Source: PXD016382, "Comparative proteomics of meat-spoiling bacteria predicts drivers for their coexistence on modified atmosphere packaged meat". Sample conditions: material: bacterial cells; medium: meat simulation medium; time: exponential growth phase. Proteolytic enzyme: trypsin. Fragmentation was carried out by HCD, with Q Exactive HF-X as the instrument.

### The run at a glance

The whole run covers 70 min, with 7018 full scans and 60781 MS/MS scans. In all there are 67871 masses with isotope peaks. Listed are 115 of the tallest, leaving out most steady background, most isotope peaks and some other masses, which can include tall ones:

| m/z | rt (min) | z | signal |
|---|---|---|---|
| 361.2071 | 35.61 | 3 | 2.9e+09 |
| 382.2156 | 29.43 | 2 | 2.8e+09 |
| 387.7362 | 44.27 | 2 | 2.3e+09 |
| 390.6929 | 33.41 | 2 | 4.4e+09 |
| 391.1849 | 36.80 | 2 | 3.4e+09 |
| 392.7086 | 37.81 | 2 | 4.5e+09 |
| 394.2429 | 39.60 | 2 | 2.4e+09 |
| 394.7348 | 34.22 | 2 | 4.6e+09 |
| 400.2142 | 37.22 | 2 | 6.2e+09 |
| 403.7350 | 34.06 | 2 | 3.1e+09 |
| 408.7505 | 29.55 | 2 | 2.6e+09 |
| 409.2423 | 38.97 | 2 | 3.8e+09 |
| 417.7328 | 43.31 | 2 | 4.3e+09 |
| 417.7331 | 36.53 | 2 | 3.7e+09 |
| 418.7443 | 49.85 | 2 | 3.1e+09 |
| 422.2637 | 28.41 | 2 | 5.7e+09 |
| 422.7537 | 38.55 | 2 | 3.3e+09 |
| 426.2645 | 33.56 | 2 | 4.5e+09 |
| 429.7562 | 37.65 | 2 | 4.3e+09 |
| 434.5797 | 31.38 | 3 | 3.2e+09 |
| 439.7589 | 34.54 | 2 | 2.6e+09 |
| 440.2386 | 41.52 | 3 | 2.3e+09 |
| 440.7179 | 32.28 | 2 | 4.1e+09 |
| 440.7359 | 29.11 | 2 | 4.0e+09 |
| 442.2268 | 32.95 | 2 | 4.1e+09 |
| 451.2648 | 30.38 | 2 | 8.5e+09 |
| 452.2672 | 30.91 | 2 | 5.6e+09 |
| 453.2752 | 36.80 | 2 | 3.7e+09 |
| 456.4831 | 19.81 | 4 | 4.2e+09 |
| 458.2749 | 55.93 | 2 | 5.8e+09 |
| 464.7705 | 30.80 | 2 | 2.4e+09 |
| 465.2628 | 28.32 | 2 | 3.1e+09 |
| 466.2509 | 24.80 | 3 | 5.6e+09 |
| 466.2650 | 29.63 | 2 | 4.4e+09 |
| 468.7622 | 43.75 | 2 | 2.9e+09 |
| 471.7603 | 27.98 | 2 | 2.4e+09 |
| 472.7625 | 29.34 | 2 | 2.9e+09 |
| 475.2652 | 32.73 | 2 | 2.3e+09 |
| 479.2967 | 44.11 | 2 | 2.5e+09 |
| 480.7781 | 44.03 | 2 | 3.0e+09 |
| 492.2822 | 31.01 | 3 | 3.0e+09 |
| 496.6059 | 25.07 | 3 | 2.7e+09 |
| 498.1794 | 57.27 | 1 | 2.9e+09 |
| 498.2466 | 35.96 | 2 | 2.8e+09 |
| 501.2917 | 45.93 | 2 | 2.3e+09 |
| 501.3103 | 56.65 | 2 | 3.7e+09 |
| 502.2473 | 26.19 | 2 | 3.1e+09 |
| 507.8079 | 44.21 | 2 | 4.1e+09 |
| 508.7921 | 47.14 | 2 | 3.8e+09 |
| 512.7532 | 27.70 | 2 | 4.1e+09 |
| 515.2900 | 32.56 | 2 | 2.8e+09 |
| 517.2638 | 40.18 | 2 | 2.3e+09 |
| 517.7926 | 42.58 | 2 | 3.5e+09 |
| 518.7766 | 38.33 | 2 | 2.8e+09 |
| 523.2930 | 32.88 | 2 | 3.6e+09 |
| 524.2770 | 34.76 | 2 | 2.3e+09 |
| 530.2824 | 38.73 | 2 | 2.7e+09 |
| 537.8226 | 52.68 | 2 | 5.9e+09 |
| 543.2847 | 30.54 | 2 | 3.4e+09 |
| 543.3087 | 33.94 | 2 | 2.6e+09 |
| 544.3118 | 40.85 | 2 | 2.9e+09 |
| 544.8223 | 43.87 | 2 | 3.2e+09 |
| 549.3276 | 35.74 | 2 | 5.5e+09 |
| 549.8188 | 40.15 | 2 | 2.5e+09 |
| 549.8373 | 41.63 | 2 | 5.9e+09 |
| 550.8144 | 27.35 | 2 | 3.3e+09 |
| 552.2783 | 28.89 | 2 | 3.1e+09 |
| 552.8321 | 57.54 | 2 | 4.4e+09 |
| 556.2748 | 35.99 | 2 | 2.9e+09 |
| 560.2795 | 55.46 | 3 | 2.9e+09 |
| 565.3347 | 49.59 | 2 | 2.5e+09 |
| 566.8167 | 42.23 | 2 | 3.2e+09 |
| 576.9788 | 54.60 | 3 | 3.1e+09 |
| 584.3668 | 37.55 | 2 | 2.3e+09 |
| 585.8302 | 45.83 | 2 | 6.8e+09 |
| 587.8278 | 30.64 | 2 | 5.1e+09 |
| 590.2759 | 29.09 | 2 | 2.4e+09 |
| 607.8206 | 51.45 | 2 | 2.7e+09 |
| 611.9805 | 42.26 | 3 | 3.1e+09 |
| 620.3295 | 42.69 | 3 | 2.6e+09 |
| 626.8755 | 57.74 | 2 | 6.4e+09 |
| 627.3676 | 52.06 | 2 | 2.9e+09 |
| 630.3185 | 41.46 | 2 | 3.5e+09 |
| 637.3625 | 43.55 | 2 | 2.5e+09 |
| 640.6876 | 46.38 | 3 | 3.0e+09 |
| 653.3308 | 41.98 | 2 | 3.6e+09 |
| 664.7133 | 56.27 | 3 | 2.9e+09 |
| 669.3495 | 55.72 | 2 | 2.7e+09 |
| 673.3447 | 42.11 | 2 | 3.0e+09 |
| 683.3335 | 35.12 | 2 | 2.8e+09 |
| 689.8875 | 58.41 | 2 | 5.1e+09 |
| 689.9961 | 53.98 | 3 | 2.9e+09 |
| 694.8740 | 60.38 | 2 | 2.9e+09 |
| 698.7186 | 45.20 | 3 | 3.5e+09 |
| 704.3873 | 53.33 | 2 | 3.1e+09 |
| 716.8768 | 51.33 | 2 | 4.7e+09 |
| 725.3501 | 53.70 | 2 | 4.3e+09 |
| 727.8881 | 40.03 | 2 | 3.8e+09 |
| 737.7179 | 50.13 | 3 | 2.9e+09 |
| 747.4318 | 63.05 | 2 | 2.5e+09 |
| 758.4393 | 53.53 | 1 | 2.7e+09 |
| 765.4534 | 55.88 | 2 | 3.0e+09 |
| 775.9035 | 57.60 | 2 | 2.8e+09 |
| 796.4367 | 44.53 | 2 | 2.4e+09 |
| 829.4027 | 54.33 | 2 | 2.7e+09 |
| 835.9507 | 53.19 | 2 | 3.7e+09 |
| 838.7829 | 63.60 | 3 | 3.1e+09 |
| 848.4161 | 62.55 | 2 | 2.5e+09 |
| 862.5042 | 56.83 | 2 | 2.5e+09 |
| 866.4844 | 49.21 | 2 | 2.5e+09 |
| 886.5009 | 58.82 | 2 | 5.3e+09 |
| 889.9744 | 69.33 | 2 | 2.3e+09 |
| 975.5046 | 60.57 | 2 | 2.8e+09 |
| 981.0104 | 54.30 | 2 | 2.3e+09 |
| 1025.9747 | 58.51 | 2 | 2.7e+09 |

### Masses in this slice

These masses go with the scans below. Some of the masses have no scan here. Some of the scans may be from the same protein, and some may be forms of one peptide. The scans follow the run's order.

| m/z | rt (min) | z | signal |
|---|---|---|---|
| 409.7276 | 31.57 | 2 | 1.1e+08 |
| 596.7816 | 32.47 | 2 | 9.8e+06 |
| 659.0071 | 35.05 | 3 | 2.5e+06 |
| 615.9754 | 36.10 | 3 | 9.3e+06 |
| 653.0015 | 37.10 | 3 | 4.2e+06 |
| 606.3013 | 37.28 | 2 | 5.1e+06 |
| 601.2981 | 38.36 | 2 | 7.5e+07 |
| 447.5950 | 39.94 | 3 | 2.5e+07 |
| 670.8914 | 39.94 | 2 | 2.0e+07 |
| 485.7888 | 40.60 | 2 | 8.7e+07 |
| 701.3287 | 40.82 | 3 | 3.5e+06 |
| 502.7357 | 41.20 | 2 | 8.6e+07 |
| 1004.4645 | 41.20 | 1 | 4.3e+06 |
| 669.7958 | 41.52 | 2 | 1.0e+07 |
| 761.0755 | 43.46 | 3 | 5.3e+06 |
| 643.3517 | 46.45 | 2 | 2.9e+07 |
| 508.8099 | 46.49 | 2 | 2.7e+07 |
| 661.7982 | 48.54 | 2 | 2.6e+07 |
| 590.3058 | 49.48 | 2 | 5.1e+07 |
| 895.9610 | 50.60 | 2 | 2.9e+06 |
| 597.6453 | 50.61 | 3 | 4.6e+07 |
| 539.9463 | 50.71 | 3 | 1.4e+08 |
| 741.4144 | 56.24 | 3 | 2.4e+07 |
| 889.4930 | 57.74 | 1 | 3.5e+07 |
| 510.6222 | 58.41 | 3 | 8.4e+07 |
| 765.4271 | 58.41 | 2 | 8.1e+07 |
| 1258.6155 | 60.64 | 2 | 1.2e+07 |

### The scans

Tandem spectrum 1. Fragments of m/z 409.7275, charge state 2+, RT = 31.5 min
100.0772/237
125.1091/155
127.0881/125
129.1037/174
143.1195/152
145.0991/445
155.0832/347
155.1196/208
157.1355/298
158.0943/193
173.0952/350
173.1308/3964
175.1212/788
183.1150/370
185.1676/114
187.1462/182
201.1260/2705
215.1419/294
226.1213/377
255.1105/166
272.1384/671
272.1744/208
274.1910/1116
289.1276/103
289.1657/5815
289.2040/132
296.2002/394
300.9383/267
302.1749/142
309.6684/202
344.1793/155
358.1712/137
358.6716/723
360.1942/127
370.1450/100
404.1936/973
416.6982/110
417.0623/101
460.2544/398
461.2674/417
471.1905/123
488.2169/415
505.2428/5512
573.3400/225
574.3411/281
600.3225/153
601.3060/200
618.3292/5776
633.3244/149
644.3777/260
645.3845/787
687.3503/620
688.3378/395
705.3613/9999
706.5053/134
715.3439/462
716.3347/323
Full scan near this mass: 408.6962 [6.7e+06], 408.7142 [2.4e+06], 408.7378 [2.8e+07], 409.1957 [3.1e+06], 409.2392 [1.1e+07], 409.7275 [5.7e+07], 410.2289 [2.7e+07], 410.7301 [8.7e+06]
Ranked matches:
#1 ISITDNR	98%
Protein: DNA gyrase subunit B (gyrB, A0AB35FYF1)
Assignments: 705.3613 is y6, 289.1657 is y2, 618.3292 is y5, 505.2428 is y4, 173.1308 is a2, 201.1260 is b2, 404.1936 is y3, 175.1212 is y1, 272.1384 is y2-NH3, 687.3503 is y6-H2O, 488.2169 is y4-NH3, 688.3378 is y6-NH3, 296.2002 is b3-H2O, 183.1150 is b2-H2O, 215.1419 is int(IT), 309.6684 is y5 2+, 601.3060 is y5-NH3, 158.0943 is y1-NH3, 187.1462 is int(IT-CO), 344.1793 is y6-H2O 2+, 600.3225 is y5-H2O, 302.1749 is int(SIT)

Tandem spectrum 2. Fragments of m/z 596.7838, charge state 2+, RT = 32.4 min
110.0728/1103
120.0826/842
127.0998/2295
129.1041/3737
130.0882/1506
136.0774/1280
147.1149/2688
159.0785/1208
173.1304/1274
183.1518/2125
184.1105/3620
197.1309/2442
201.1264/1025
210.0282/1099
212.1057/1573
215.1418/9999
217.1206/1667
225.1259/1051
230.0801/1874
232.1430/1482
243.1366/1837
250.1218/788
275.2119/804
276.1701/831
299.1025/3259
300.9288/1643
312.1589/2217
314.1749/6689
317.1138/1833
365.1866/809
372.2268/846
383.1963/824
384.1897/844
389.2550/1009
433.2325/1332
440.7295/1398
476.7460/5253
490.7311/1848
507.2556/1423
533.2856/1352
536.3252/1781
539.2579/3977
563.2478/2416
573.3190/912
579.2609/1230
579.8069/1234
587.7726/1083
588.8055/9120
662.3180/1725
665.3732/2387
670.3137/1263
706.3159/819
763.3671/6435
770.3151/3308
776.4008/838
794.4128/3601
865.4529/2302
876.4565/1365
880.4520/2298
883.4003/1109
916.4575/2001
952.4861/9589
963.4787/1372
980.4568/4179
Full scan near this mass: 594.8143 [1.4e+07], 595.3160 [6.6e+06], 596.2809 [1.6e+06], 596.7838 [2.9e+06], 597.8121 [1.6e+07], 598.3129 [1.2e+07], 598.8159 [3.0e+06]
Ranked matches:
#1 DNSITVTDDGR	99%
Protein: DNA gyrase subunit B (gyrB, A0AB35FYF1)
Assignments: 763.3671 is y7, 299.1025 is b3-H2O, 563.2478 is y5, 230.0801 is b2, 317.1138 is b3, 662.3180 is y6, 232.1430 is y2, 963.4787 is y9, 876.4565 is y8, 587.7726 is parent-H2O 2+

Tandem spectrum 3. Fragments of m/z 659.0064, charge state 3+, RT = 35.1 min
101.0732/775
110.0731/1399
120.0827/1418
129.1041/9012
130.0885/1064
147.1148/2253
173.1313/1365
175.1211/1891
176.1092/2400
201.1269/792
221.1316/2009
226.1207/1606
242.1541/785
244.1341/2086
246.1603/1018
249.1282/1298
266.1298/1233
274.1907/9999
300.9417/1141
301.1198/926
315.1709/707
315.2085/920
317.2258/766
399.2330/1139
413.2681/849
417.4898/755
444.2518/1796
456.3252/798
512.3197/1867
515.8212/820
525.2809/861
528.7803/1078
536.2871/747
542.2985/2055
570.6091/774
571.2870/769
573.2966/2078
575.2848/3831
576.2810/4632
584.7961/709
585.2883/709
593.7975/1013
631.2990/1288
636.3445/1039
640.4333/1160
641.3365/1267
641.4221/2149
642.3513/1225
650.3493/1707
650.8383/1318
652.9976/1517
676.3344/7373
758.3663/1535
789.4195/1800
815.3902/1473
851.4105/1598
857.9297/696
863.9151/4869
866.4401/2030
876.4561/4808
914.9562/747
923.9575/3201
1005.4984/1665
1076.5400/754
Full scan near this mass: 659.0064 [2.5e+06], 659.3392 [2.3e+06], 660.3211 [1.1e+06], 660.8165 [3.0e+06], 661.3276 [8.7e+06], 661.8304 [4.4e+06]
Ranked matches:
#1 KN[Deamidated]GQLKDNAESLTGEDVR	99%
Protein: DNA gyrase subunit B (gyrB, A0AB35FYF1)
Assignments: 274.1907 is y2, 676.3344 is y6, 876.4561 is y8, 575.2848 is y5, 923.9575 is y17 2+, 244.1341 is b2, 542.2985 is b5, 866.4401 is y16 2+, 175.1211 is y1, 789.4195 is y7, 1005.4984 is y9, 226.1207 is b2-H2O, 851.4105 is b16 2+, 652.9976 is parent-H2O 3+, 641.3365 is b12-H2O 2+, 593.7975 is b11 2+, 301.1198 is int(N[Deamidated]GQ), 101.0732 is immonium Q, 1076.5400 is y10, 914.9562 is y17-H2O 2+, 585.2883 is b11-NH3 2+, 584.7961 is b11-H2O 2+, 857.9297 is y16-NH3 2+

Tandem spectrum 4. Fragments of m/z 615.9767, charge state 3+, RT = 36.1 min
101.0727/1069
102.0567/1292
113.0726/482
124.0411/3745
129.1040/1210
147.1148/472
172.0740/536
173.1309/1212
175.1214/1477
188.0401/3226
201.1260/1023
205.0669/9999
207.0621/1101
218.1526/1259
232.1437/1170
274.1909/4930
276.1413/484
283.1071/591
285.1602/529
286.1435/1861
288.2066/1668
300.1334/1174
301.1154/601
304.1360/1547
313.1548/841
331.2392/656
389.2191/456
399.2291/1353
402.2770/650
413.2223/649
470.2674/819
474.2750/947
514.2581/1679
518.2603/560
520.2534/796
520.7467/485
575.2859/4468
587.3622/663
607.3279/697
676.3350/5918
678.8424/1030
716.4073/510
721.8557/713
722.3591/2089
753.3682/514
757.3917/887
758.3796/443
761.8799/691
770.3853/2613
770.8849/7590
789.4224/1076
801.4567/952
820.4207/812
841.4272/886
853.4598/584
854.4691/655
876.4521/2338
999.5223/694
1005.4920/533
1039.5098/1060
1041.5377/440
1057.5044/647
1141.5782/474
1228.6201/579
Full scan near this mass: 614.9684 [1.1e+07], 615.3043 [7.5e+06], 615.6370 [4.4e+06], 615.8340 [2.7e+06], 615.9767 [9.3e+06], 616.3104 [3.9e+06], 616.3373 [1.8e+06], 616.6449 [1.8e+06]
Against scan 3, the neutral mass is about 129.09 Da lighter. Recurring here: that scan's y1, y2, y5, y6, y7, y8 and y9.
Ranked matches:
#1 NGQLKDNAESLTGEDVR	99%
Protein: DNA gyrase subunit B (gyrB, A0AB35FYF1)
Assignments: 676.3350 is y6, 274.1909 is y2, 575.2859 is y5, 770.3853 is b7, 876.4521 is y8, 175.1214 is y1, 102.0567 is immonium E, 300.1334 is b3, 789.4224 is y7, 101.0727 is immonium Q, 841.4272 is b8, 520.2534 is b10-H2O 2+, 413.2223 is b4, 1057.5044 is b10, 301.1154 is int(DNA), 283.1071 is b3-NH3, 518.2603 is y4, 172.0740 is b2, 1005.4920 is y9, 753.3682 is b7-NH3, 520.7467 is b10-NH3 2+, 389.2191 is y3
Further peaks fit a co-eluting peptide: GM[Oxidation]VPSGASTGEHEAVELR, 3+, precursor 614.97. Ions: 205.0669 is b2, 288.2066 is y2, 304.1360 is b3, 587.3622 is y5, 716.4073 is y6, 853.4598 is y7

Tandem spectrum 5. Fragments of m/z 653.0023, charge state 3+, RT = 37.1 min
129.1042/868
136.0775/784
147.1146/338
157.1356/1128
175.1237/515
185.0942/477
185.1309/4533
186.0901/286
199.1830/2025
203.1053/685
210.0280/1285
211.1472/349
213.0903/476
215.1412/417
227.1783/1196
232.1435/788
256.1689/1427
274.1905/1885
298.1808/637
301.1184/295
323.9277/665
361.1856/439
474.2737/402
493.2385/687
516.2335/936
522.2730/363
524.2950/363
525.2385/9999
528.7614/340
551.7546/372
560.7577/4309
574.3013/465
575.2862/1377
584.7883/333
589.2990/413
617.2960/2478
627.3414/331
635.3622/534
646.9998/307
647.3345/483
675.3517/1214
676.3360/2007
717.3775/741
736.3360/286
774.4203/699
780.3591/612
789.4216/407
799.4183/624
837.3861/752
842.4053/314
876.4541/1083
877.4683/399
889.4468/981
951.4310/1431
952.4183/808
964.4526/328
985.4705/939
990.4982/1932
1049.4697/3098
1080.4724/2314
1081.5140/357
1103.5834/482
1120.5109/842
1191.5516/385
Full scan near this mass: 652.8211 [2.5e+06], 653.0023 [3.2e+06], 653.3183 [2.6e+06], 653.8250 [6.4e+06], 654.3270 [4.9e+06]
Ranked matches:
#1 KN[Ammonia-loss]GQLKDNAESLTGEDVR	20%
#2 KNGQ[Ammonia-loss]LKDNAESLTGEDVR	10%
#3 KNGQLKDN[Ammonia-loss]AESLTGEDVR	5%
The doubt is over which residue is modified.
Protein: DNA gyrase subunit B (gyrB, A0AB35FYF1), if the peptide is right
Assignments, assuming the first: 676.3360 is y6, 274.1905 is y2, 575.2862 is y5, 876.4541 is y8, 635.3622 is b6-NH3, 175.1237 is y1, 647.3345 is parent-H2O 3+ M+1, 789.4216 is y7, 524.2950 is b5, 584.7883 is b11 2+, 842.4053 is b16 2+, 646.9998 is parent-H2O 3+

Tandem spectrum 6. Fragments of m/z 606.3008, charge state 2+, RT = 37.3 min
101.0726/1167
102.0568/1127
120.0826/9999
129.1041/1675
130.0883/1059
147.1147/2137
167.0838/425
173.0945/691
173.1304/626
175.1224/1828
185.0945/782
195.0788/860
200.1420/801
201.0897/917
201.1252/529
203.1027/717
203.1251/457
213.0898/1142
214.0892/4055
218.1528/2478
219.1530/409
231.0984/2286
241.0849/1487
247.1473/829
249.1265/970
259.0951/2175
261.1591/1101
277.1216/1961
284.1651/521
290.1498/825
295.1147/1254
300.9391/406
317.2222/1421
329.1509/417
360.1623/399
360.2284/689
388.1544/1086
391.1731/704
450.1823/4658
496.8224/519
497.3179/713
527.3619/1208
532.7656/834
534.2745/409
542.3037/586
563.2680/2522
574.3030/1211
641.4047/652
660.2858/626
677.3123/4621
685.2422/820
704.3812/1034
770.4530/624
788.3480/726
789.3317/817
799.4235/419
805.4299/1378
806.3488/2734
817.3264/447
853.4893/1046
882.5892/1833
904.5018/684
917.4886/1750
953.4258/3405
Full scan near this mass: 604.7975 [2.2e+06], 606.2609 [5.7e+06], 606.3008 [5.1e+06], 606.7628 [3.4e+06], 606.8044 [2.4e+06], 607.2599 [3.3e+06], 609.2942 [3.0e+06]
Ranked matches:
#1 FM[Oxidation]M[Oxidation]ENPIVAK	99%
Protein: DNA gyrase subunit B (gyrB, A0AB35FYF1)
Assignments: 120.0826 is immonium F, 218.1528 is y2, 147.1147 is y1, 917.4886 is y8, 129.1041 is y1-H2O, 317.2222 is y3, 295.1147 is b2, 574.3030 is parent-CH4SO 2+, 527.3619 is y5, 102.0568 is immonium E, 130.0883 is y1-NH3, 853.4893 is y8-CH4SO, 532.7656 is y9 2+, 685.2422 is b5, 200.1420 is y2-H2O, 641.4047 is y6, 770.4530 is y7, 201.1252 is y2-NH3

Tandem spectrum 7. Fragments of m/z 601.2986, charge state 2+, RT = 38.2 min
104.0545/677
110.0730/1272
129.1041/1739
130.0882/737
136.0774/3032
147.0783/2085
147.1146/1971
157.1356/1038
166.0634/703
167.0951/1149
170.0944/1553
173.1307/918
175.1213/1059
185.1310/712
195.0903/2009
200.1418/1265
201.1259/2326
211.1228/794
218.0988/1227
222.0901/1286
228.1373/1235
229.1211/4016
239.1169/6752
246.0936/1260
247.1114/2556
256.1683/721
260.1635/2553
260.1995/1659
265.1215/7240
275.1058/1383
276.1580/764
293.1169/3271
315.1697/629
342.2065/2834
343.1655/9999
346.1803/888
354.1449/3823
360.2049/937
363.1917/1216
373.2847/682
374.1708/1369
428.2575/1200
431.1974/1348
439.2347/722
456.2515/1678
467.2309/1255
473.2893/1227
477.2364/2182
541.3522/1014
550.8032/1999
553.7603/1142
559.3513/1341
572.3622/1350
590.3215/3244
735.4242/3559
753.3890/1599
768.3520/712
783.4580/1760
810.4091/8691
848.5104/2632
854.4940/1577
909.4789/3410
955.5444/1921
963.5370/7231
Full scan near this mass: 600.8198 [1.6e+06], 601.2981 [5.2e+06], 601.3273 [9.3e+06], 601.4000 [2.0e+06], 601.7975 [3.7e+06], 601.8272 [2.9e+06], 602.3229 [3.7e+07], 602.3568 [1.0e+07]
Ranked matches:
#1 EYVGYLNSEK	99%
Protein: DNA gyrase subunit B (gyrB, A0AB35FYF1)
Assignments: 810.4091 is y7, 265.1215 is a2, 909.4789 is y8, 293.1169 is b2, 590.3215 is y5, 136.0774 is immonium Y, 477.2364 is y4, 147.1146 is y1, 129.1041 is y1-H2O, 753.3890 is y6, 275.1058 is b2-H2O, 431.1974 is b4-H2O, 363.1917 is y3, 276.1580 is y2, 130.0882 is y1-NH3, 315.1697 is int(LNS)
Further peaks fit a co-eluting peptide: THDIYVIGGAR, 2+, precursor 601.33. Ions: 175.1213 is y1, 239.1169 is b2, 354.1449 is b3, 360.2049 is y4, 467.2309 is b4, 473.2893 is y5, 572.3622 is y6, 735.4242 is y7, 848.5104 is y8, 963.5370 is y9

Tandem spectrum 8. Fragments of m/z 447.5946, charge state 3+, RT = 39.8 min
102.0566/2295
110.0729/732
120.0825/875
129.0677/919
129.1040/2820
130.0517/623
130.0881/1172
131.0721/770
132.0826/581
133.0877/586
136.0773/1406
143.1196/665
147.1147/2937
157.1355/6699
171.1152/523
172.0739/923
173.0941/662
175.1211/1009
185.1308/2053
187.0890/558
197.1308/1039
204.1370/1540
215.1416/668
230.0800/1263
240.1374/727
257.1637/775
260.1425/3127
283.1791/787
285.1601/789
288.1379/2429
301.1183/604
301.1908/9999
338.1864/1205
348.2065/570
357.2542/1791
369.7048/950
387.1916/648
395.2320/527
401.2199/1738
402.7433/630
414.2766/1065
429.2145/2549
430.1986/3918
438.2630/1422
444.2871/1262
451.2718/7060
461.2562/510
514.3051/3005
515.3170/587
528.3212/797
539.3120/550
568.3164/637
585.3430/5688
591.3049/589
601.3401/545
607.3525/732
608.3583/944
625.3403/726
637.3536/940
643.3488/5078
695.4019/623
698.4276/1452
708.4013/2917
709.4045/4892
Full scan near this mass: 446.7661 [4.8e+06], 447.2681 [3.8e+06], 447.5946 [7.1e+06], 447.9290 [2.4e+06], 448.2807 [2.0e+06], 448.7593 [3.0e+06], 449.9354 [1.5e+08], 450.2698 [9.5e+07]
Ranked matches:
#1 KQSGLEIGNLPGK	99%
Protein: DNA gyrase subunit B (gyrB, A0AB35FYF1)
Assignments: 301.1908 is y3, 585.3430 is y6, 643.3488 is b6, 514.3051 is b5, 147.1147 is y1, 129.1040 is y1-H2O, 102.0566 is immonium E, 401.2199 is b4, 204.1370 is y2, 698.4276 is y7, 130.0881 is y1-NH3, 414.2766 is y4, 120.0825 is b2-H2O 2+, 528.3212 is y5, 285.1601 is int(IGN), 283.1791 is y3-H2O, 257.1637 is b2, 240.1374 is b2-NH3, 625.3403 is b6-H2O, 387.1916 is int(SGLE), 568.3164 is y6-NH3
Further peaks fit a co-eluting peptide: ALTYSPIK, 2+, precursor 446.77. Ions: 185.1308 is b2, 357.2542 is y3, 444.2871 is y4, 607.3525 is y5, 708.4013 is y6

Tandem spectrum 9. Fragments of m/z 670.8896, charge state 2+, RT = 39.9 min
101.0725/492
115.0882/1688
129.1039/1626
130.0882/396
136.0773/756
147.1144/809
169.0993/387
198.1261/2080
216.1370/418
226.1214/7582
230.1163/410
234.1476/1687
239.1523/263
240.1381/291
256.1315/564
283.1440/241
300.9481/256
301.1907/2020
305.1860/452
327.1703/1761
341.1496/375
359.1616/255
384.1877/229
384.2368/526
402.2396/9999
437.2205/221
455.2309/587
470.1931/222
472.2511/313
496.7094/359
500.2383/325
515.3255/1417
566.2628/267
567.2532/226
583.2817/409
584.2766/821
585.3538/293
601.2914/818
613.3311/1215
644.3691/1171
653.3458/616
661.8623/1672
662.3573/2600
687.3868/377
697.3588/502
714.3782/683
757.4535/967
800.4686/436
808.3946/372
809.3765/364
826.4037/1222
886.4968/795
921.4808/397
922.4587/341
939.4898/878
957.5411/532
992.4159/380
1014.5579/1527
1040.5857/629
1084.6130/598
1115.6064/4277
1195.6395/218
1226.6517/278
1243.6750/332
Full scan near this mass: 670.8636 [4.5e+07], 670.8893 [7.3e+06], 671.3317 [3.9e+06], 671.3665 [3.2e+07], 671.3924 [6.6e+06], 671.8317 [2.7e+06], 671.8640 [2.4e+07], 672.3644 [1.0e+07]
Ranked matches:
#1 KQSGLEIGNLPGK	90%
Protein: DNA gyrase subunit B (gyrB, A0AB35FYF1)
Assignments: 662.3573 is parent-NH3 2+, 301.1907 is y3, 327.1703 is b3-NH3, 661.8623 is parent-H2O 2+, 129.1039 is y1-H2O, 147.1144 is y1, 1040.5857 is b10, 1084.6130 is y11, 101.0725 is immonium Q, 130.0882 is y1-NH3, 240.1381 is b2-NH3, 239.1523 is b2-H2O, 384.1877 is b4-NH3, 1195.6395 is y12-NH3

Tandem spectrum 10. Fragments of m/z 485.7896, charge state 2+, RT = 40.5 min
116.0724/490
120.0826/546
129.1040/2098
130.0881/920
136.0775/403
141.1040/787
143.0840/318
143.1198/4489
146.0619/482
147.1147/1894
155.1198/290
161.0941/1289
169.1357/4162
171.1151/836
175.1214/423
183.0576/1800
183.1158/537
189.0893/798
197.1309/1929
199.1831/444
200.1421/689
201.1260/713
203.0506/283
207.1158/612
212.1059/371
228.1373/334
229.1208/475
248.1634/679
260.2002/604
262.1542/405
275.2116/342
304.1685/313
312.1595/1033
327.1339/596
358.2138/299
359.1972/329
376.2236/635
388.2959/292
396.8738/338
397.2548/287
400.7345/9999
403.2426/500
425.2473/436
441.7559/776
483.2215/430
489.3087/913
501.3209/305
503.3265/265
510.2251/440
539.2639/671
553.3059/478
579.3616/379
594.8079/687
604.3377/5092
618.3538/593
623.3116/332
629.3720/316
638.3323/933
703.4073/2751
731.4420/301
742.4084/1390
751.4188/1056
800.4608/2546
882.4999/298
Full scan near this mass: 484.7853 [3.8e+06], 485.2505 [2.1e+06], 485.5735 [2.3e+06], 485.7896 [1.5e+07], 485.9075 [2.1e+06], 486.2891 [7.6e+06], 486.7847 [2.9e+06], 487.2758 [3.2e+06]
Ranked matches:
#1 GIPVDIQTK	99%
Protein: DNA gyrase subunit B (gyrB, A0AB35FYF1)
Assignments: 400.7345 is y7 2+, 604.3377 is y5, 143.1198 is a2, 169.1357 is int(PV-CO), 703.4073 is y6, 800.4608 is y7, 129.1040 is y1-H2O, 197.1309 is int(PV), 147.1147 is y1, 312.1595 is int(PVD), 130.0881 is y1-NH3, 489.3087 is y4, 171.1151 is b2, 201.1260 is int(DI-CO), 248.1634 is y2, 376.2236 is y3, 553.3059 is int(PVDIQ), 229.1208 is int(DI), 425.2473 is int(IPVD), 359.1972 is y3-NH3, 358.2138 is y3-H2O

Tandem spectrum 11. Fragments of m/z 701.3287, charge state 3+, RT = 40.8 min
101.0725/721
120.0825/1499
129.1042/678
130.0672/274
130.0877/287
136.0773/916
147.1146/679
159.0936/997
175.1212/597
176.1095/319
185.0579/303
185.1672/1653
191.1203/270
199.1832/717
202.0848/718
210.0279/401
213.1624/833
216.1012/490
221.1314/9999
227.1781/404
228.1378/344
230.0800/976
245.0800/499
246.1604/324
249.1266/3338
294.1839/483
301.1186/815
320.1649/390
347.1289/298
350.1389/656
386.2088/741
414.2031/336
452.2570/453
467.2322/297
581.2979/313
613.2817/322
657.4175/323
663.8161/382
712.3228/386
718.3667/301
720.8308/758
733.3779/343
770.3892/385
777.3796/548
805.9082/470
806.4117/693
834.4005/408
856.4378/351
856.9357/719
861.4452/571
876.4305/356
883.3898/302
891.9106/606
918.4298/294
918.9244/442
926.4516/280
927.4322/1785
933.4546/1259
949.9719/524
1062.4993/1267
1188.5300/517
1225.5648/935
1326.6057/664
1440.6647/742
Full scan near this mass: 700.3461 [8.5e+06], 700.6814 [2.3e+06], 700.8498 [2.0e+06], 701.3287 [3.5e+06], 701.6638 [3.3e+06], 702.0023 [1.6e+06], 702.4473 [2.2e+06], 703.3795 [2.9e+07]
Ranked matches:
#1 TFAN[Deamidated]NINTYEGGTHETGFK	90%
#2 TFANN[Deamidated]INTYEGGTHETGFK	5%
The doubt is over which residue is modified.
Protein: DNA gyrase subunit B (gyrB, A0AB35FYF1)
Assignments, assuming the first: 221.1314 is a2, 249.1266 is b2, 927.4322 is y17 2+, 120.0825 is immonium F, 1062.4993 is y10, 933.4546 is y9, 230.0800 is int(N[Deamidated]N), 1225.5648 is y11, 136.0773 is immonium Y, 301.1186 is int(AN[Deamidated]N), 720.8308 is y13 2+, 1440.6647 is y13, 202.0848 is int(N[Deamidated]N-CO), 147.1146 is y1, 129.1042 is y1-H2O, 1326.6057 is y12, 350.1389 is int(YEG), 891.9106 is y16 2+, 777.3796 is y14 2+, 216.1012 is int(NT), 294.1839 is y2, 452.2570 is y4, 918.9244 is y17-NH3 2+, 834.4005 is y15 2+, 320.1649 is b3, 712.3228 is y13-NH3 2+, 663.8161 is y12 2+, 876.4305 is y8, 228.1378 is int(NI), 414.2031 is int(AN[Deamidated]NI), 613.2817 is y11 2+, 176.1095 is y3 2+, 581.2979 is y5, 883.3898 is y16-NH3 2+, 718.3667 is y6, 467.2322 is y9 2+, 918.4298 is y17-H2O 2+, 130.0877 is y1-NH3

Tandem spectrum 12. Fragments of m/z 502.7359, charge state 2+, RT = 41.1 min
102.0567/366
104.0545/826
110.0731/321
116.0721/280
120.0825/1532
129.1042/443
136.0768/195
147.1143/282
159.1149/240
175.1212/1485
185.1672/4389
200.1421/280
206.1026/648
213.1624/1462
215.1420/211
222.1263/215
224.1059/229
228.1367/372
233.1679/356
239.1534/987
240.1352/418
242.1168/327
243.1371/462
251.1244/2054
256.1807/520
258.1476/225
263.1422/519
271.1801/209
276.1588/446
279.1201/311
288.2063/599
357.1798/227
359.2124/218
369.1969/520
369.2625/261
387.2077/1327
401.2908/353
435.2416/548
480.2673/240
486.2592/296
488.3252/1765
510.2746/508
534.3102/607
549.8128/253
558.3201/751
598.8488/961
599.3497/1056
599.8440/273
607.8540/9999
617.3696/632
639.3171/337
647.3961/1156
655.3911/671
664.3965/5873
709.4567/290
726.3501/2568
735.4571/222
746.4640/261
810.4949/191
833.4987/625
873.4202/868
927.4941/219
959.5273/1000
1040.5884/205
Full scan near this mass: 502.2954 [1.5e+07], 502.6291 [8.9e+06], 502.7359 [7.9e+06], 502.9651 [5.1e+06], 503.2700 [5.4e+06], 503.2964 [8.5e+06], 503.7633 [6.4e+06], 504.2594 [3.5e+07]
Ranked matches:
#1 MFSETFSR	99%
Protein: DNA gyrase subunit B (gyrB, A0AB35FYF1)
Assignments: 726.3501 is y6, 251.1244 is a2, 120.0825 is immonium F, 175.1212 is y1, 873.4202 is y7, 104.0545 is immonium M, 510.2746 is y4, 102.0567 is immonium E, 639.3171 is y5, 279.1201 is b2
Further peaks fit a co-eluting peptide: ATSVIVPYR, 2+, precursor 503.30. Ions: 435.2416 is y3, 534.3102 is y4, 647.3961 is y5, 746.4640 is y6, 833.4987 is y7

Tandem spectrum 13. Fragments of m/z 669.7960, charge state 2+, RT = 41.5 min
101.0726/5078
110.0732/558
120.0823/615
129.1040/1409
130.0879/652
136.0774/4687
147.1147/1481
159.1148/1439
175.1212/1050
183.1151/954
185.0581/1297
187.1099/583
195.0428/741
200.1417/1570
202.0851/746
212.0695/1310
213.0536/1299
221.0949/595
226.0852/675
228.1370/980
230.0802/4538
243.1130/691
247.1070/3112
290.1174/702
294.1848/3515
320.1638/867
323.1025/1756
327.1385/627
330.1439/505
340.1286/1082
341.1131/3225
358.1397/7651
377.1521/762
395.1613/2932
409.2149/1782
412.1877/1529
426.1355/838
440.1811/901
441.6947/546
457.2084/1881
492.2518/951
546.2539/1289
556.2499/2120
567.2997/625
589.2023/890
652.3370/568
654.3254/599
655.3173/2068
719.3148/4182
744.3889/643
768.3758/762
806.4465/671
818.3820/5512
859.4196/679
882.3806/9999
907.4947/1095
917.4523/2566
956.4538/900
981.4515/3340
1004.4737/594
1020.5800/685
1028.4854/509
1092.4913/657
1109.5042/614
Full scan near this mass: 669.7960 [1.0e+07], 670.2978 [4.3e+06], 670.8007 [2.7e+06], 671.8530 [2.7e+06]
Ranked matches:
#1 DNQVYYM[Oxidation]DFK	99%
Protein: DNA gyrase subunit B (gyrB, A0AB35FYF1)
Assignments: 882.3806 is y6, 358.1397 is b3, 818.3820 is y6-CH4SO, 101.0726 is immonium Q, 136.0774 is immonium Y, 230.0802 is b2, 719.3148 is y5, 294.1848 is y2, 981.4515 is y7, 341.1131 is b3-NH3, 917.4523 is y7-CH4SO, 556.2499 is y4, 655.3173 is y5-CH4SO, 457.2084 is b4, 409.2149 is y3, 200.1417 is int(QV-CO), 147.1147 is y1, 129.1040 is y1-H2O, 212.0695 is b2-H2O, 213.0536 is b2-NH3, 546.2539 is y8-H2O 2+, 340.1286 is b3-H2O, 228.1370 is int(QV), 492.2518 is y4-CH4SO, 440.1811 is b4-NH3, 589.2023 is int(YYM[Oxidation]D), 426.1355 is int(YM[Oxidation]D), 202.0851 is a2, 243.1130 is int(NQ), 1092.4913 is y8-NH3, 130.0879 is y1-NH3, 327.1385 is int(YY), 120.0823 is immonium F, 1109.5042 is y8, 441.6947 is y6 2+, 330.1439 is a3

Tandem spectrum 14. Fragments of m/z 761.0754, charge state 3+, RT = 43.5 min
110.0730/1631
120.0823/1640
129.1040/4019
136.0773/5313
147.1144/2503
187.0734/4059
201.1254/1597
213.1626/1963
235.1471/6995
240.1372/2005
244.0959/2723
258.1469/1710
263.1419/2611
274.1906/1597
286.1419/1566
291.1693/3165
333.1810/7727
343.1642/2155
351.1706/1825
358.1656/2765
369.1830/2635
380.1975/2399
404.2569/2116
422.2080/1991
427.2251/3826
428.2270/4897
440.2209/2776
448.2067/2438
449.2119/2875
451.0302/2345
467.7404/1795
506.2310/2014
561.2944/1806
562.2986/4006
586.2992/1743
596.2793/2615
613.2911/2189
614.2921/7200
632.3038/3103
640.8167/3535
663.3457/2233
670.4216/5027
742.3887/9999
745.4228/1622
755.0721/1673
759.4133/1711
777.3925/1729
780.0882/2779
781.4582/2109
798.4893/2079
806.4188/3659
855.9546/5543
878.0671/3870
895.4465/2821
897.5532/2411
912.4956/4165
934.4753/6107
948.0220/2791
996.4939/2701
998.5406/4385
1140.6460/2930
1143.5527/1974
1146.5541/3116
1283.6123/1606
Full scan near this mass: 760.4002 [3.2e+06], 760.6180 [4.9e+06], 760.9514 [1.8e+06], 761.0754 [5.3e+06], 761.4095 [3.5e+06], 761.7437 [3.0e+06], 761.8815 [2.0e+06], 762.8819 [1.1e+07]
Ranked matches:
#1 EGVTAIVSIKHPDPQFEGQTK	99%
Protein: DNA gyrase subunit B (gyrB, A0AB35FYF1)
Assignments: 934.4753 is y8, 855.9546 is y15 2+, 998.5406 is y18 2+, 912.4956 is y16 2+, 187.0734 is b2, 129.1040 is y1-H2O, 806.4188 is y14 2+, 1146.5541 is y10, 948.0220 is y17 2+, 440.2209 is b5-H2O, 369.1830 is b4-H2O, 147.1144 is y1, 467.7404 is y8 2+, 258.1469 is a3, 755.0721 is parent-H2O 3+, 120.0823 is immonium F, 110.0730 is immonium H, 1283.6123 is y11, 286.1419 is b3

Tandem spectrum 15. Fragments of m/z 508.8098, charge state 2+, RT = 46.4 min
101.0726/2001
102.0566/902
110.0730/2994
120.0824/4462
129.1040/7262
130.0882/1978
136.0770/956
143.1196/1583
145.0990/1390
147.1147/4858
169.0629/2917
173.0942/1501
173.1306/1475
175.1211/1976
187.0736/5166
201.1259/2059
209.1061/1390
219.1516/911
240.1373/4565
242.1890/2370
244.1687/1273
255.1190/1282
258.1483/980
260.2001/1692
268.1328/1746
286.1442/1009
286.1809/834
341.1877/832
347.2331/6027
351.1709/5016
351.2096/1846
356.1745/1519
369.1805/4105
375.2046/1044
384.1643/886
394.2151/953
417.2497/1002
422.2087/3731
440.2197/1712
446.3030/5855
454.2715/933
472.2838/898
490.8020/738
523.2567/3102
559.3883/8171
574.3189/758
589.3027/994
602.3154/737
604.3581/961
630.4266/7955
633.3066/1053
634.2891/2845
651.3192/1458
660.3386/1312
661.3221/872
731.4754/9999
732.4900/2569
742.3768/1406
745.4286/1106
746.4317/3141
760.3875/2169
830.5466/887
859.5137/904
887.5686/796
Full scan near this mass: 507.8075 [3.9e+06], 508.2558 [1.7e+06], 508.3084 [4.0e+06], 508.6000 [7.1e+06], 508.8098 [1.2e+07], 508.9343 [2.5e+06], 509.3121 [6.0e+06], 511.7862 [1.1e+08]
Relative to scan 14, the neutral mass is about 1264.60 Da lighter. Shared peaks include that scan's b2, b3 and y1.
Ranked matches:
#1 EGVTAIVSIK	99%
Protein: DNA gyrase subunit B (gyrB, A0AB35FYF1)
Assignments: 731.4754 is y7, 559.3883 is y5, 630.4266 is y6, 129.1040 is y1-H2O, 347.2331 is y3, 446.3030 is y4, 187.0736 is b2, 147.1147 is y1, 369.1805 is b4-H2O, 169.0629 is b2-H2O, 242.1890 is y2-H2O, 201.1259 is int(VT), 130.0882 is y1-NH3, 268.1328 is b3-H2O, 440.2197 is b5-H2O, 260.2001 is y2, 173.0942 is int(TA), 173.1306 is int(VT-CO), 145.0990 is int(TA-CO), 286.1442 is b3, 258.1483 is a3, 102.0566 is a1, 830.5466 is y8, 286.1809 is int(TAI), 887.5686 is y9

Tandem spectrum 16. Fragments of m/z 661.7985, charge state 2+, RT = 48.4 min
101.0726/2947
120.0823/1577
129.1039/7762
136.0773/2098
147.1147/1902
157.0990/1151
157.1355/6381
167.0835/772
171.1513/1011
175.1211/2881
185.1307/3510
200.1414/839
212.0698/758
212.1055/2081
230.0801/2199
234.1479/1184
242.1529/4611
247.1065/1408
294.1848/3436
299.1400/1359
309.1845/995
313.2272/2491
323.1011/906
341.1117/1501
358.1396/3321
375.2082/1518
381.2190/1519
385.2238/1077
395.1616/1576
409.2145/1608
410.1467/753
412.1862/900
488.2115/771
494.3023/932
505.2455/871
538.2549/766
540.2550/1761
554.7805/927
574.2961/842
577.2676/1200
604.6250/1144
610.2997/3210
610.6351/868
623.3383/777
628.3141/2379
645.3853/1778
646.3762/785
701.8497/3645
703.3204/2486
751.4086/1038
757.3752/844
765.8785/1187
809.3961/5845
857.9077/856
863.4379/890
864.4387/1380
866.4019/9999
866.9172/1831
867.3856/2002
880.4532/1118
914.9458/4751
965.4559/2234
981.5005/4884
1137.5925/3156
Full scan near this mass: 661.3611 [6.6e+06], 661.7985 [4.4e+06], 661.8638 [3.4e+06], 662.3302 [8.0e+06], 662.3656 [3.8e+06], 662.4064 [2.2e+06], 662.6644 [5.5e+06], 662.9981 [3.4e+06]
Against scan 13, the neutral mass is about 16.00 Da lighter. The peaks in common include scan 13's b2, b3, y1, y2 and y3. Moved by the same mass: that scan's y4 to 540.2550, y5 to 703.3204, y7 to 965.4559.
Ranked matches:
#1 DNQVYYMDFK	99%
Protein: DNA gyrase subunit B (gyrB, A0AB35FYF1)
Assignments: 129.1039 is y1-H2O, 294.1848 is y2, 358.1396 is b3, 101.0726 is immonium Q, 703.3204 is y5, 965.4559 is y7, 230.0801 is b2, 136.0773 is immonium Y, 147.1147 is y1, 540.2550 is y4, 409.2145 is y3, 120.0823 is immonium F, 341.1117 is b3-NH3, 538.2549 is y8-H2O 2+, 212.0698 is b2-H2O
Further peaks fit a co-eluting peptide: ALGVTEEQIFSK, 2+, precursor 661.36. Ions: 185.1307 is b2, 234.1479 is y2, 242.1529 is b3, 381.2190 is y3, 494.3023 is y4, 751.4086 is y6, 880.4532 is y7, 981.5005 is y8, 1137.5925 is y10

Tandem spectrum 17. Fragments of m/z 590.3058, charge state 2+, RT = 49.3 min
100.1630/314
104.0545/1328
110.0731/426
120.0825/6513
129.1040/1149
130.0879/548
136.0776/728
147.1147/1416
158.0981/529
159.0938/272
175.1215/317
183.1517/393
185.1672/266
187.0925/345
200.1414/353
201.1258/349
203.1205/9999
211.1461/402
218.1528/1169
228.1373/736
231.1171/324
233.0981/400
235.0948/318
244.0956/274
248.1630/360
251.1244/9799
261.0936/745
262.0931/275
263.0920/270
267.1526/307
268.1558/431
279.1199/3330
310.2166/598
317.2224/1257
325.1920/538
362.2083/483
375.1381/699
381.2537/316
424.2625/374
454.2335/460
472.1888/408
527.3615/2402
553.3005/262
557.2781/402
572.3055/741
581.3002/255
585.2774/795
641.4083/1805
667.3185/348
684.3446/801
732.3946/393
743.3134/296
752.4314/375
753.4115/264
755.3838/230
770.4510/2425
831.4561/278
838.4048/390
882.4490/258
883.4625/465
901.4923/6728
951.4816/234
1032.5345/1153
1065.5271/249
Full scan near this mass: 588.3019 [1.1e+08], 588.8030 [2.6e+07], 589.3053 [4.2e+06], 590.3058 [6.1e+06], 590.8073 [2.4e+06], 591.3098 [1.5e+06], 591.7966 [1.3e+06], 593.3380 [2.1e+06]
Compared with scan 6, the neutral mass is about 31.99 Da lighter. The peaks in common include scan 6's y1, y2, y3, y5, y6 and y7.
Ranked matches:
#1 FMMENPIVAK	99%
Protein: DNA gyrase subunit B (gyrB, A0AB35FYF1)
Assignments: 251.1244 is a2, 901.4923 is y8, 120.0825 is immonium F, 279.1199 is b2, 770.4510 is y7, 527.3615 is y5, 641.4083 is y6, 147.1147 is y1, 104.0545 is immonium M, 317.2224 is y3, 218.1528 is y2, 1032.5345 is y9, 129.1040 is y1-H2O, 261.0936 is int(ME), 375.1381 is int(MEN), 310.2166 is int(PIV), 130.0879 is y1-NH3, 325.1920 is int(NPI), 454.2335 is int(ENPI), 472.1888 is int(MENP), 211.1461 is int(PI), 233.0981 is int(ME-CO), 183.1517 is int(PI-CO), 424.2625 is int(NPIV), 200.1414 is y2-H2O, 201.1258 is y2-NH3, 235.0948 is int(MM-CO), 381.2537 is int(PIVA), 244.0956 is int(EN), 263.0920 is int(MM), 581.3002 is parent-H2O 2+

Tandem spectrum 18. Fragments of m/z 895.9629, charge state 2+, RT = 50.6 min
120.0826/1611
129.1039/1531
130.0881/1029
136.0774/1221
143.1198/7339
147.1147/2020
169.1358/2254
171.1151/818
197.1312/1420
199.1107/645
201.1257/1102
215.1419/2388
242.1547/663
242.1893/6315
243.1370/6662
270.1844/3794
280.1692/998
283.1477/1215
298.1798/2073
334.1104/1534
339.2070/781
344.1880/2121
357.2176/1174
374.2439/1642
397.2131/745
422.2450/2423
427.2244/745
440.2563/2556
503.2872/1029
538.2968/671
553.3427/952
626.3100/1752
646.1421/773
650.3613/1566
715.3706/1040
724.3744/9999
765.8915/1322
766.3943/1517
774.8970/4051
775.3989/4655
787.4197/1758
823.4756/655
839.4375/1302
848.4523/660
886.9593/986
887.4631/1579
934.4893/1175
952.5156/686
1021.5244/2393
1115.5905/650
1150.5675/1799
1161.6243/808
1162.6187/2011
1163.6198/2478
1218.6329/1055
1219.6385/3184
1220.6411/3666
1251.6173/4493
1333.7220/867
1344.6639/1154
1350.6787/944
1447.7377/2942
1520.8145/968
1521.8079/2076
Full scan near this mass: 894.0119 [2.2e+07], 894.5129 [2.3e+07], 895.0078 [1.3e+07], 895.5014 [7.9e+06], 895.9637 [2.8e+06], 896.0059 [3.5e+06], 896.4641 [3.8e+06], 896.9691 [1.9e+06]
Ranked matches:
#1 LETPVTESFHFEGGIK	99%
Protein: DNA gyrase subunit B (gyrB, A0AB35FYF1)
Assignments: 724.3744 is y13 2+, 143.1198 is int(GI-CO), 243.1370 is b2, 242.1893 is y2-H2O, 775.3989 is y14 2+ M+1, 1251.6173 is y11, 774.8970 is y14 2+, 1447.7377 is y13, 1021.5244 is y9, 215.1419 is a2, 169.1358 is int(PV-CO), 344.1880 is b3, 298.1798 is int(TPV), 147.1147 is y1, 1150.5675 is y10, 787.4197 is y7, 626.3100 is y11 2+, 374.2439 is y4, 120.0826 is immonium F, 887.4631 is parent-H2O 2+ M+1, 650.3613 is y6, 129.1039 is y1-H2O, 766.3943 is y14-H2O 2+ M+1, 197.1312 is int(PV), 765.8915 is y14-H2O 2+, 934.4893 is y8, 357.2176 is y4-NH3, 201.1257 is int(VT), 715.3706 is y13-H2O 2+, 503.2872 is y5, 130.0881 is y1-NH3, 280.1692 is int(TPV-H2O), 886.9593 is parent-H2O 2+, 1350.6787 is y12, 171.1151 is int(GI), 427.2244 is int(ETPV), 199.1107 is int(TP)

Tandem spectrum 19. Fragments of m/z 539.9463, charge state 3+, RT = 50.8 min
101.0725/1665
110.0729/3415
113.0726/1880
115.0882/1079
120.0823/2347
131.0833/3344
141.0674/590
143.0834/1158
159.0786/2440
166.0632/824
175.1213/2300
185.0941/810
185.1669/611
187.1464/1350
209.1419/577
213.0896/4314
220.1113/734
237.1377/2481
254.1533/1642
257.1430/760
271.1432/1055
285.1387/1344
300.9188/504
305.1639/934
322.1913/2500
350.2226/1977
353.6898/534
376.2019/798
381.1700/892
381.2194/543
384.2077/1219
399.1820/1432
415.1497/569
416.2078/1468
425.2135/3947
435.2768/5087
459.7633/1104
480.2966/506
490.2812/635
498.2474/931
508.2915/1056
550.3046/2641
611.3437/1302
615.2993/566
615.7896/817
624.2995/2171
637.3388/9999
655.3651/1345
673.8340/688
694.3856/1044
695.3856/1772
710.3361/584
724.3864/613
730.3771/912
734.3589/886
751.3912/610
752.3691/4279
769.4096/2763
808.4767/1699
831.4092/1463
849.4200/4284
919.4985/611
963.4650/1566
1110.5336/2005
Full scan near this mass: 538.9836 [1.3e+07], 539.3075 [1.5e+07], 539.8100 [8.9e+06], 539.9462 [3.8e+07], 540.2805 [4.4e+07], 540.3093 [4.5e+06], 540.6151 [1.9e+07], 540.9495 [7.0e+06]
Ranked matches:
#1 GTIVHFNPDSDIFR	99%
Protein: DNA gyrase subunit B (gyrB, A0AB35FYF1)
Assignments: 637.3388 is y5, 435.2768 is y3, 213.0896 is int(PD), 849.4200 is y7, 752.3691 is y6, 425.2135 is y7 2+, 110.0729 is immonium H, 131.0833 is a2, 769.4096 is b7, 550.3046 is y4, 322.1913 is y2, 237.1377 is int(VH), 159.0786 is b2, 120.0823 is immonium F, 175.1213 is y1, 624.2995 is y10 2+, 1110.5336 is y9, 350.2226 is int(IVH), 254.1533 is b3-H2O, 963.4650 is y8, 416.2078 is y7-H2O 2+, 831.4092 is y7-H2O, 399.1820 is int(HFN), 655.3651 is b6, 285.1387 is int(HF), 384.2077 is int(VHF), 508.2915 is b5, 305.1639 is y2-NH3, 730.3771 is y12 2+, 734.3589 is y6-H2O, 615.7896 is y10-NH3 2+, 185.0941 is int(PD-CO), 376.2019 is b7-H2O 2+, 257.1430 is int(HF-CO), 673.8340 is y11 2+, 490.2812 is b5-H2O, 751.3912 is b7-H2O, 141.0674 is b2-H2O, 209.1419 is int(VH-CO), 415.1497 is int(PDSD), 615.2993 is y10-H2O 2+, 480.2966 is a5

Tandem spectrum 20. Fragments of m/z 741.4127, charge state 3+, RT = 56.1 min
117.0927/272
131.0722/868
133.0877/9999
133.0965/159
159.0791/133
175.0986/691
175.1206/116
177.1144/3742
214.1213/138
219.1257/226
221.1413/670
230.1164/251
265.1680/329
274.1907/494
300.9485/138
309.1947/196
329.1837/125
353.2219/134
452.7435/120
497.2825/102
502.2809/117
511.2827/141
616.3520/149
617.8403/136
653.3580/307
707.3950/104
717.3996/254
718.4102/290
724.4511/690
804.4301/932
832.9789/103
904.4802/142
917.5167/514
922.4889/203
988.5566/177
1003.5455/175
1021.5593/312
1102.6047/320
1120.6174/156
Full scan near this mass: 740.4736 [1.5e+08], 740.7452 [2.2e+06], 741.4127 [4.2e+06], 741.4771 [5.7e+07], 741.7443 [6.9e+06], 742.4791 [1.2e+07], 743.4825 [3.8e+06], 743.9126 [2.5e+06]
Ranked matches:
#1 VSGGLHGVGASVVNALSTNLDVR	99%
Protein: DNA gyrase subunit B (gyrB, A0AB35FYF1)
Assignments: 804.4301 is y7, 917.5167 is y8, 274.1907 is y2, 1102.6047 is y10, 1021.5593 is b12, 653.3580 is b15 2+, 717.3996 is y6, 922.4889 is b11, 988.5566 is y9, 1003.5455 is b12-H2O, 1120.6174 is b13, 616.3520 is y5, 904.4802 is b11-H2O, 511.2827 is b12 2+, 617.8403 is b14 2+, 452.7435 is b11-H2O 2+, 502.2809 is b12-H2O 2+, 175.1206 is y1, 707.3950 is b8

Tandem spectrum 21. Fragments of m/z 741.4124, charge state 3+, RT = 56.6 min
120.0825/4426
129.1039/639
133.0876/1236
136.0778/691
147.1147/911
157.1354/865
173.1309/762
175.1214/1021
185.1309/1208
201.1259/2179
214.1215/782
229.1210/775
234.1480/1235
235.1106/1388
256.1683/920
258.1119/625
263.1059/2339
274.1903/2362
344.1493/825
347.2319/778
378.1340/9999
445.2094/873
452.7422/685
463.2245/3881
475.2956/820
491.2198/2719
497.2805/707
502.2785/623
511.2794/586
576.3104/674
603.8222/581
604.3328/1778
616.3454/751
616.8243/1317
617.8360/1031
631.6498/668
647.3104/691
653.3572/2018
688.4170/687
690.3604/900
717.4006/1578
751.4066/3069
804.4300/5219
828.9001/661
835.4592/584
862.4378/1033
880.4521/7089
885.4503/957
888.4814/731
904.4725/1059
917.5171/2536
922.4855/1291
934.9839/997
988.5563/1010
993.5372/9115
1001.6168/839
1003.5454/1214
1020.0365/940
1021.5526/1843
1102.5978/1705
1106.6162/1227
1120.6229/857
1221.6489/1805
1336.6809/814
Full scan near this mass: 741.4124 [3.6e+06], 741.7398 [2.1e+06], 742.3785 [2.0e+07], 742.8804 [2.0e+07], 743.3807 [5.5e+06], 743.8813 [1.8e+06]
Same precursor as scan 20 and at about the same time. Shared peaks include scan 20's y1, y2, y5, y6, y7, y8, y9 and y10.
Ranked matches:
#1 VSGGLHGVGASVVNALSTNLDVR	90%
Protein: DNA gyrase subunit B (gyrB, A0AB35FYF1)
Assignments: 804.4300 is y7, 917.5171 is y8, 274.1903 is y2, 653.3572 is b15 2+, 1021.5526 is b12, 1102.5978 is y10, 717.4006 is y6, 922.4855 is b11, 1003.5454 is b12-H2O, 904.4725 is b11-H2O, 617.8360 is b14 2+, 175.1214 is y1, 988.5563 is y9, 1120.6229 is b13, 214.1215 is int(GVG), 616.3454 is y5, 452.7422 is b11-H2O 2+, 502.2785 is b12-H2O 2+, 511.2794 is b12 2+, 835.4592 is b10
Further peaks fit a co-eluting peptide: FDDIIEFEQLSK, 2+, precursor 742.38. Ions: 147.1147 is y1, 234.1480 is y2, 263.1059 is b2, 347.2319 is y3, 378.1340 is b3, 475.2956 is y4, 491.2198 is b4, 604.3328 is y5, 751.4066 is y6, 880.4521 is y7, 993.5372 is y8, 1106.6162 is y9, 1221.6489 is y10, 1336.6809 is y11

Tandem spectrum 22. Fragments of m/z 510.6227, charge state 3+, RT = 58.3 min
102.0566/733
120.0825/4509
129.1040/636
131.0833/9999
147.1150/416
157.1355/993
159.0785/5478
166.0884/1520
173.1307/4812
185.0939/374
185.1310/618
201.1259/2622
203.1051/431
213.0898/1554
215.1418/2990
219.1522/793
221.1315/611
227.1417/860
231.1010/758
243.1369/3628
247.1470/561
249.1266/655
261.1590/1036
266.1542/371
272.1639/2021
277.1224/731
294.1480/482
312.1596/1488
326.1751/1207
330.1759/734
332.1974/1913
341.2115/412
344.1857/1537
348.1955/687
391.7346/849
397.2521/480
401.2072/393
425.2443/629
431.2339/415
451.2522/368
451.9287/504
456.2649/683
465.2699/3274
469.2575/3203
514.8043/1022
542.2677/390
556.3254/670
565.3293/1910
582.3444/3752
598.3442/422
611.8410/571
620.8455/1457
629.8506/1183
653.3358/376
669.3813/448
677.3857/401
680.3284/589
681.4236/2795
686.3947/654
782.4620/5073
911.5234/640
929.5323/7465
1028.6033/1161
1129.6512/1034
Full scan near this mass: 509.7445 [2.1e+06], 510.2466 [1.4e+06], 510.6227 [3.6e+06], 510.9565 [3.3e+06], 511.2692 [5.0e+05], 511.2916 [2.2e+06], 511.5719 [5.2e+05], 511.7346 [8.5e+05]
Ranked matches:
#1 SALETVFTVLHAGGK	99%
Protein: DNA gyrase subunit B (gyrB, A0AB35FYF1)
Assignments: 131.0833 is y3 2+, 929.5323 is y9, 159.0785 is b2, 782.4620 is y8, 173.1307 is int(TV-CO), 120.0825 is immonium F, 582.3444 is y6, 243.1369 is int(LE), 465.2699 is y9 2+, 469.2575 is y5, 215.1418 is int(LE-CO), 201.1259 is int(TV), 272.1639 is b3, 332.1974 is y4, 565.3293 is y11 2+, 213.0898 is int(ET-H2O), 344.1857 is int(LET), 620.8455 is y12-H2O 2+, 326.1751 is int(LET-H2O), 629.8506 is y12 2+, 1028.6033 is y10, 261.1590 is y3, 1129.6512 is y11, 514.8043 is y10 2+, 157.1355 is int(AL-CO), 391.7346 is y8 2+, 219.1522 is int(VF-CO), 231.1010 is int(ET), 102.0566 is immonium E, 348.1955 is int(TVF), 456.2649 is y9-H2O 2+, 556.3254 is y11-H2O 2+, 249.1266 is int(FT), 686.3947 is y13 2+, 911.5234 is y9-H2O, 129.1040 is y1-H2O, 185.1310 is int(AL), 221.1315 is int(FT-CO), 247.1470 is int(VF), 203.1051 is int(ET-CO), 147.1150 is y1, 341.2115 is y7 2+, 677.3857 is y13-H2O 2+, 401.2072 is b4

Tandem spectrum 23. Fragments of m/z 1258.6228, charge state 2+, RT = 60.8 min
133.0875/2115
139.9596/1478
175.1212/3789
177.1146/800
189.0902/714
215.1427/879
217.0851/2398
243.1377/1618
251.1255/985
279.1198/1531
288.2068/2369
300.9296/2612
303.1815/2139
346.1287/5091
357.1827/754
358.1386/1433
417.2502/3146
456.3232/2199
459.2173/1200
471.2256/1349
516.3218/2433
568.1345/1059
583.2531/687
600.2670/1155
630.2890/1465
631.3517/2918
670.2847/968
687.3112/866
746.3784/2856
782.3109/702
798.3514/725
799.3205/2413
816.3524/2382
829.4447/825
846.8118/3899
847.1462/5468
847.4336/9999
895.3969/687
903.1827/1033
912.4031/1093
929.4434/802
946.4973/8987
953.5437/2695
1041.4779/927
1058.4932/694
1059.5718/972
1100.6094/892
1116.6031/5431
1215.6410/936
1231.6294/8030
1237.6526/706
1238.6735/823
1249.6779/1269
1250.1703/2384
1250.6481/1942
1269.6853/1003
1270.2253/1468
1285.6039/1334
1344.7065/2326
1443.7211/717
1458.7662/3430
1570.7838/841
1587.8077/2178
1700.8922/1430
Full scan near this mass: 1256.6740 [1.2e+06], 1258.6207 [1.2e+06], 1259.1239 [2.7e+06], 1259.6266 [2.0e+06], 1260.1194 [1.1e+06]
Ranked matches:
#1 SEEINNELENIDGIVTDDVEIR	99%
Protein: DNA gyrase subunit B (gyrB, A0AB35FYF1)
Assignments: 847.4336 is y7, 946.4973 is y8, 1231.6294 is y11, 1116.6031 is y10, 346.1287 is b3, 175.1212 is y1, 1458.7662 is y13, 417.2502 is y3, 631.3517 is y5, 746.3784 is y6, 516.3218 is y4, 799.3205 is b7-NH3, 217.0851 is b2, 816.3524 is b7, 288.2068 is y2, 1344.7065 is y12, 1587.8077 is y14, 243.1377 is int(EI), 358.1386 is int(NNE), 1700.8922 is y15, 471.2256 is int(EINN), 1285.6039 is b11, 459.2173 is b4, 912.4031 is b8-NH3, 1059.5718 is y9, 670.2847 is b6-NH3, 215.1427 is int(EI-CO), 687.3112 is b6, 1570.7838 is y14-NH3, 929.4434 is b8, 357.1827 is int(EIN), 189.0902 is a2

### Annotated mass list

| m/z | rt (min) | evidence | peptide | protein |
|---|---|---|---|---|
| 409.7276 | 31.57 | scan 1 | ISITDNR | gyrB |
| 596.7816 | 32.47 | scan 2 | DNSITVTDDGR | gyrB |
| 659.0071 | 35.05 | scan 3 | KN[Deamidated]GQLKDNAESLTGEDVR | gyrB |
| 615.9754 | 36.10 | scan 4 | NGQLKDNAESLTGEDVR | gyrB |
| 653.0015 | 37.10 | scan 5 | KN[Ammonia-loss]GQLKDNAESLTGEDVR (only a guess) | gyrB, if the peptide is right |
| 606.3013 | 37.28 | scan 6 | FM[Oxidation]M[Oxidation]ENPIVAK | gyrB |
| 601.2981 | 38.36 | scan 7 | EYVGYLNSEK | gyrB |
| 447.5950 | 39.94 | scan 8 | KQSGLEIGNLPGK | gyrB |
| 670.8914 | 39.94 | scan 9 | KQSGLEIGNLPGK | gyrB |
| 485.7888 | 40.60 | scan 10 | GIPVDIQTK | gyrB |
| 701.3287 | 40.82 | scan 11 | TFAN[Deamidated]NINTYEGGTHETGFK (site uncertain) | gyrB |
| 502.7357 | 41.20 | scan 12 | MFSETFSR | gyrB |
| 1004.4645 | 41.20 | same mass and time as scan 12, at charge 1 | MFSETFSR | gyrB |
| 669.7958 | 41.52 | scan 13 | DNQVYYM[Oxidation]DFK | gyrB |
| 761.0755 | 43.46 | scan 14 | EGVTAIVSIKHPDPQFEGQTK | gyrB |
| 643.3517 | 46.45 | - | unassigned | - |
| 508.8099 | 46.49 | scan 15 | EGVTAIVSIK | gyrB |
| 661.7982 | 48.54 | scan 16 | DNQVYYMDFK | gyrB |
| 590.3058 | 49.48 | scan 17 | FMMENPIVAK | gyrB |
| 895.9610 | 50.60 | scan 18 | LETPVTESFHFEGGIK | gyrB |
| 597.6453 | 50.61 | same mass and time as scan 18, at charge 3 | LETPVTESFHFEGGIK | gyrB |
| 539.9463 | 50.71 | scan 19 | GTIVHFNPDSDIFR | gyrB |
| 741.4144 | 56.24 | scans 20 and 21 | VSGGLHGVGASVVNALSTNLDVR | gyrB |
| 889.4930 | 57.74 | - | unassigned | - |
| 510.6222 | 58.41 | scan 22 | SALETVFTVLHAGGK | gyrB |
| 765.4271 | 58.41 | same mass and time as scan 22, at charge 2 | SALETVFTVLHAGGK | gyrB |
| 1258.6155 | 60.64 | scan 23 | SEEINNELENIDGIVTDDVEIR | gyrB |

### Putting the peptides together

- Scans 1, 2, 3, 4, 6, 7, 8, 9, 10, 11, 12, 13, 14, 15, 16, 17, 18, 19, 20, 21, 22 and 23: 18 peptides of DNA gyrase subunit B (gyrB, A0AB35FYF1). These scans cover residues 2-23, 95-114, 118-132, 140-162, 166-175, 195-208, 234-266, 301-319, 332-370, 385-402 and 427-439 of its 669 residues. Scan 5 may belong here too.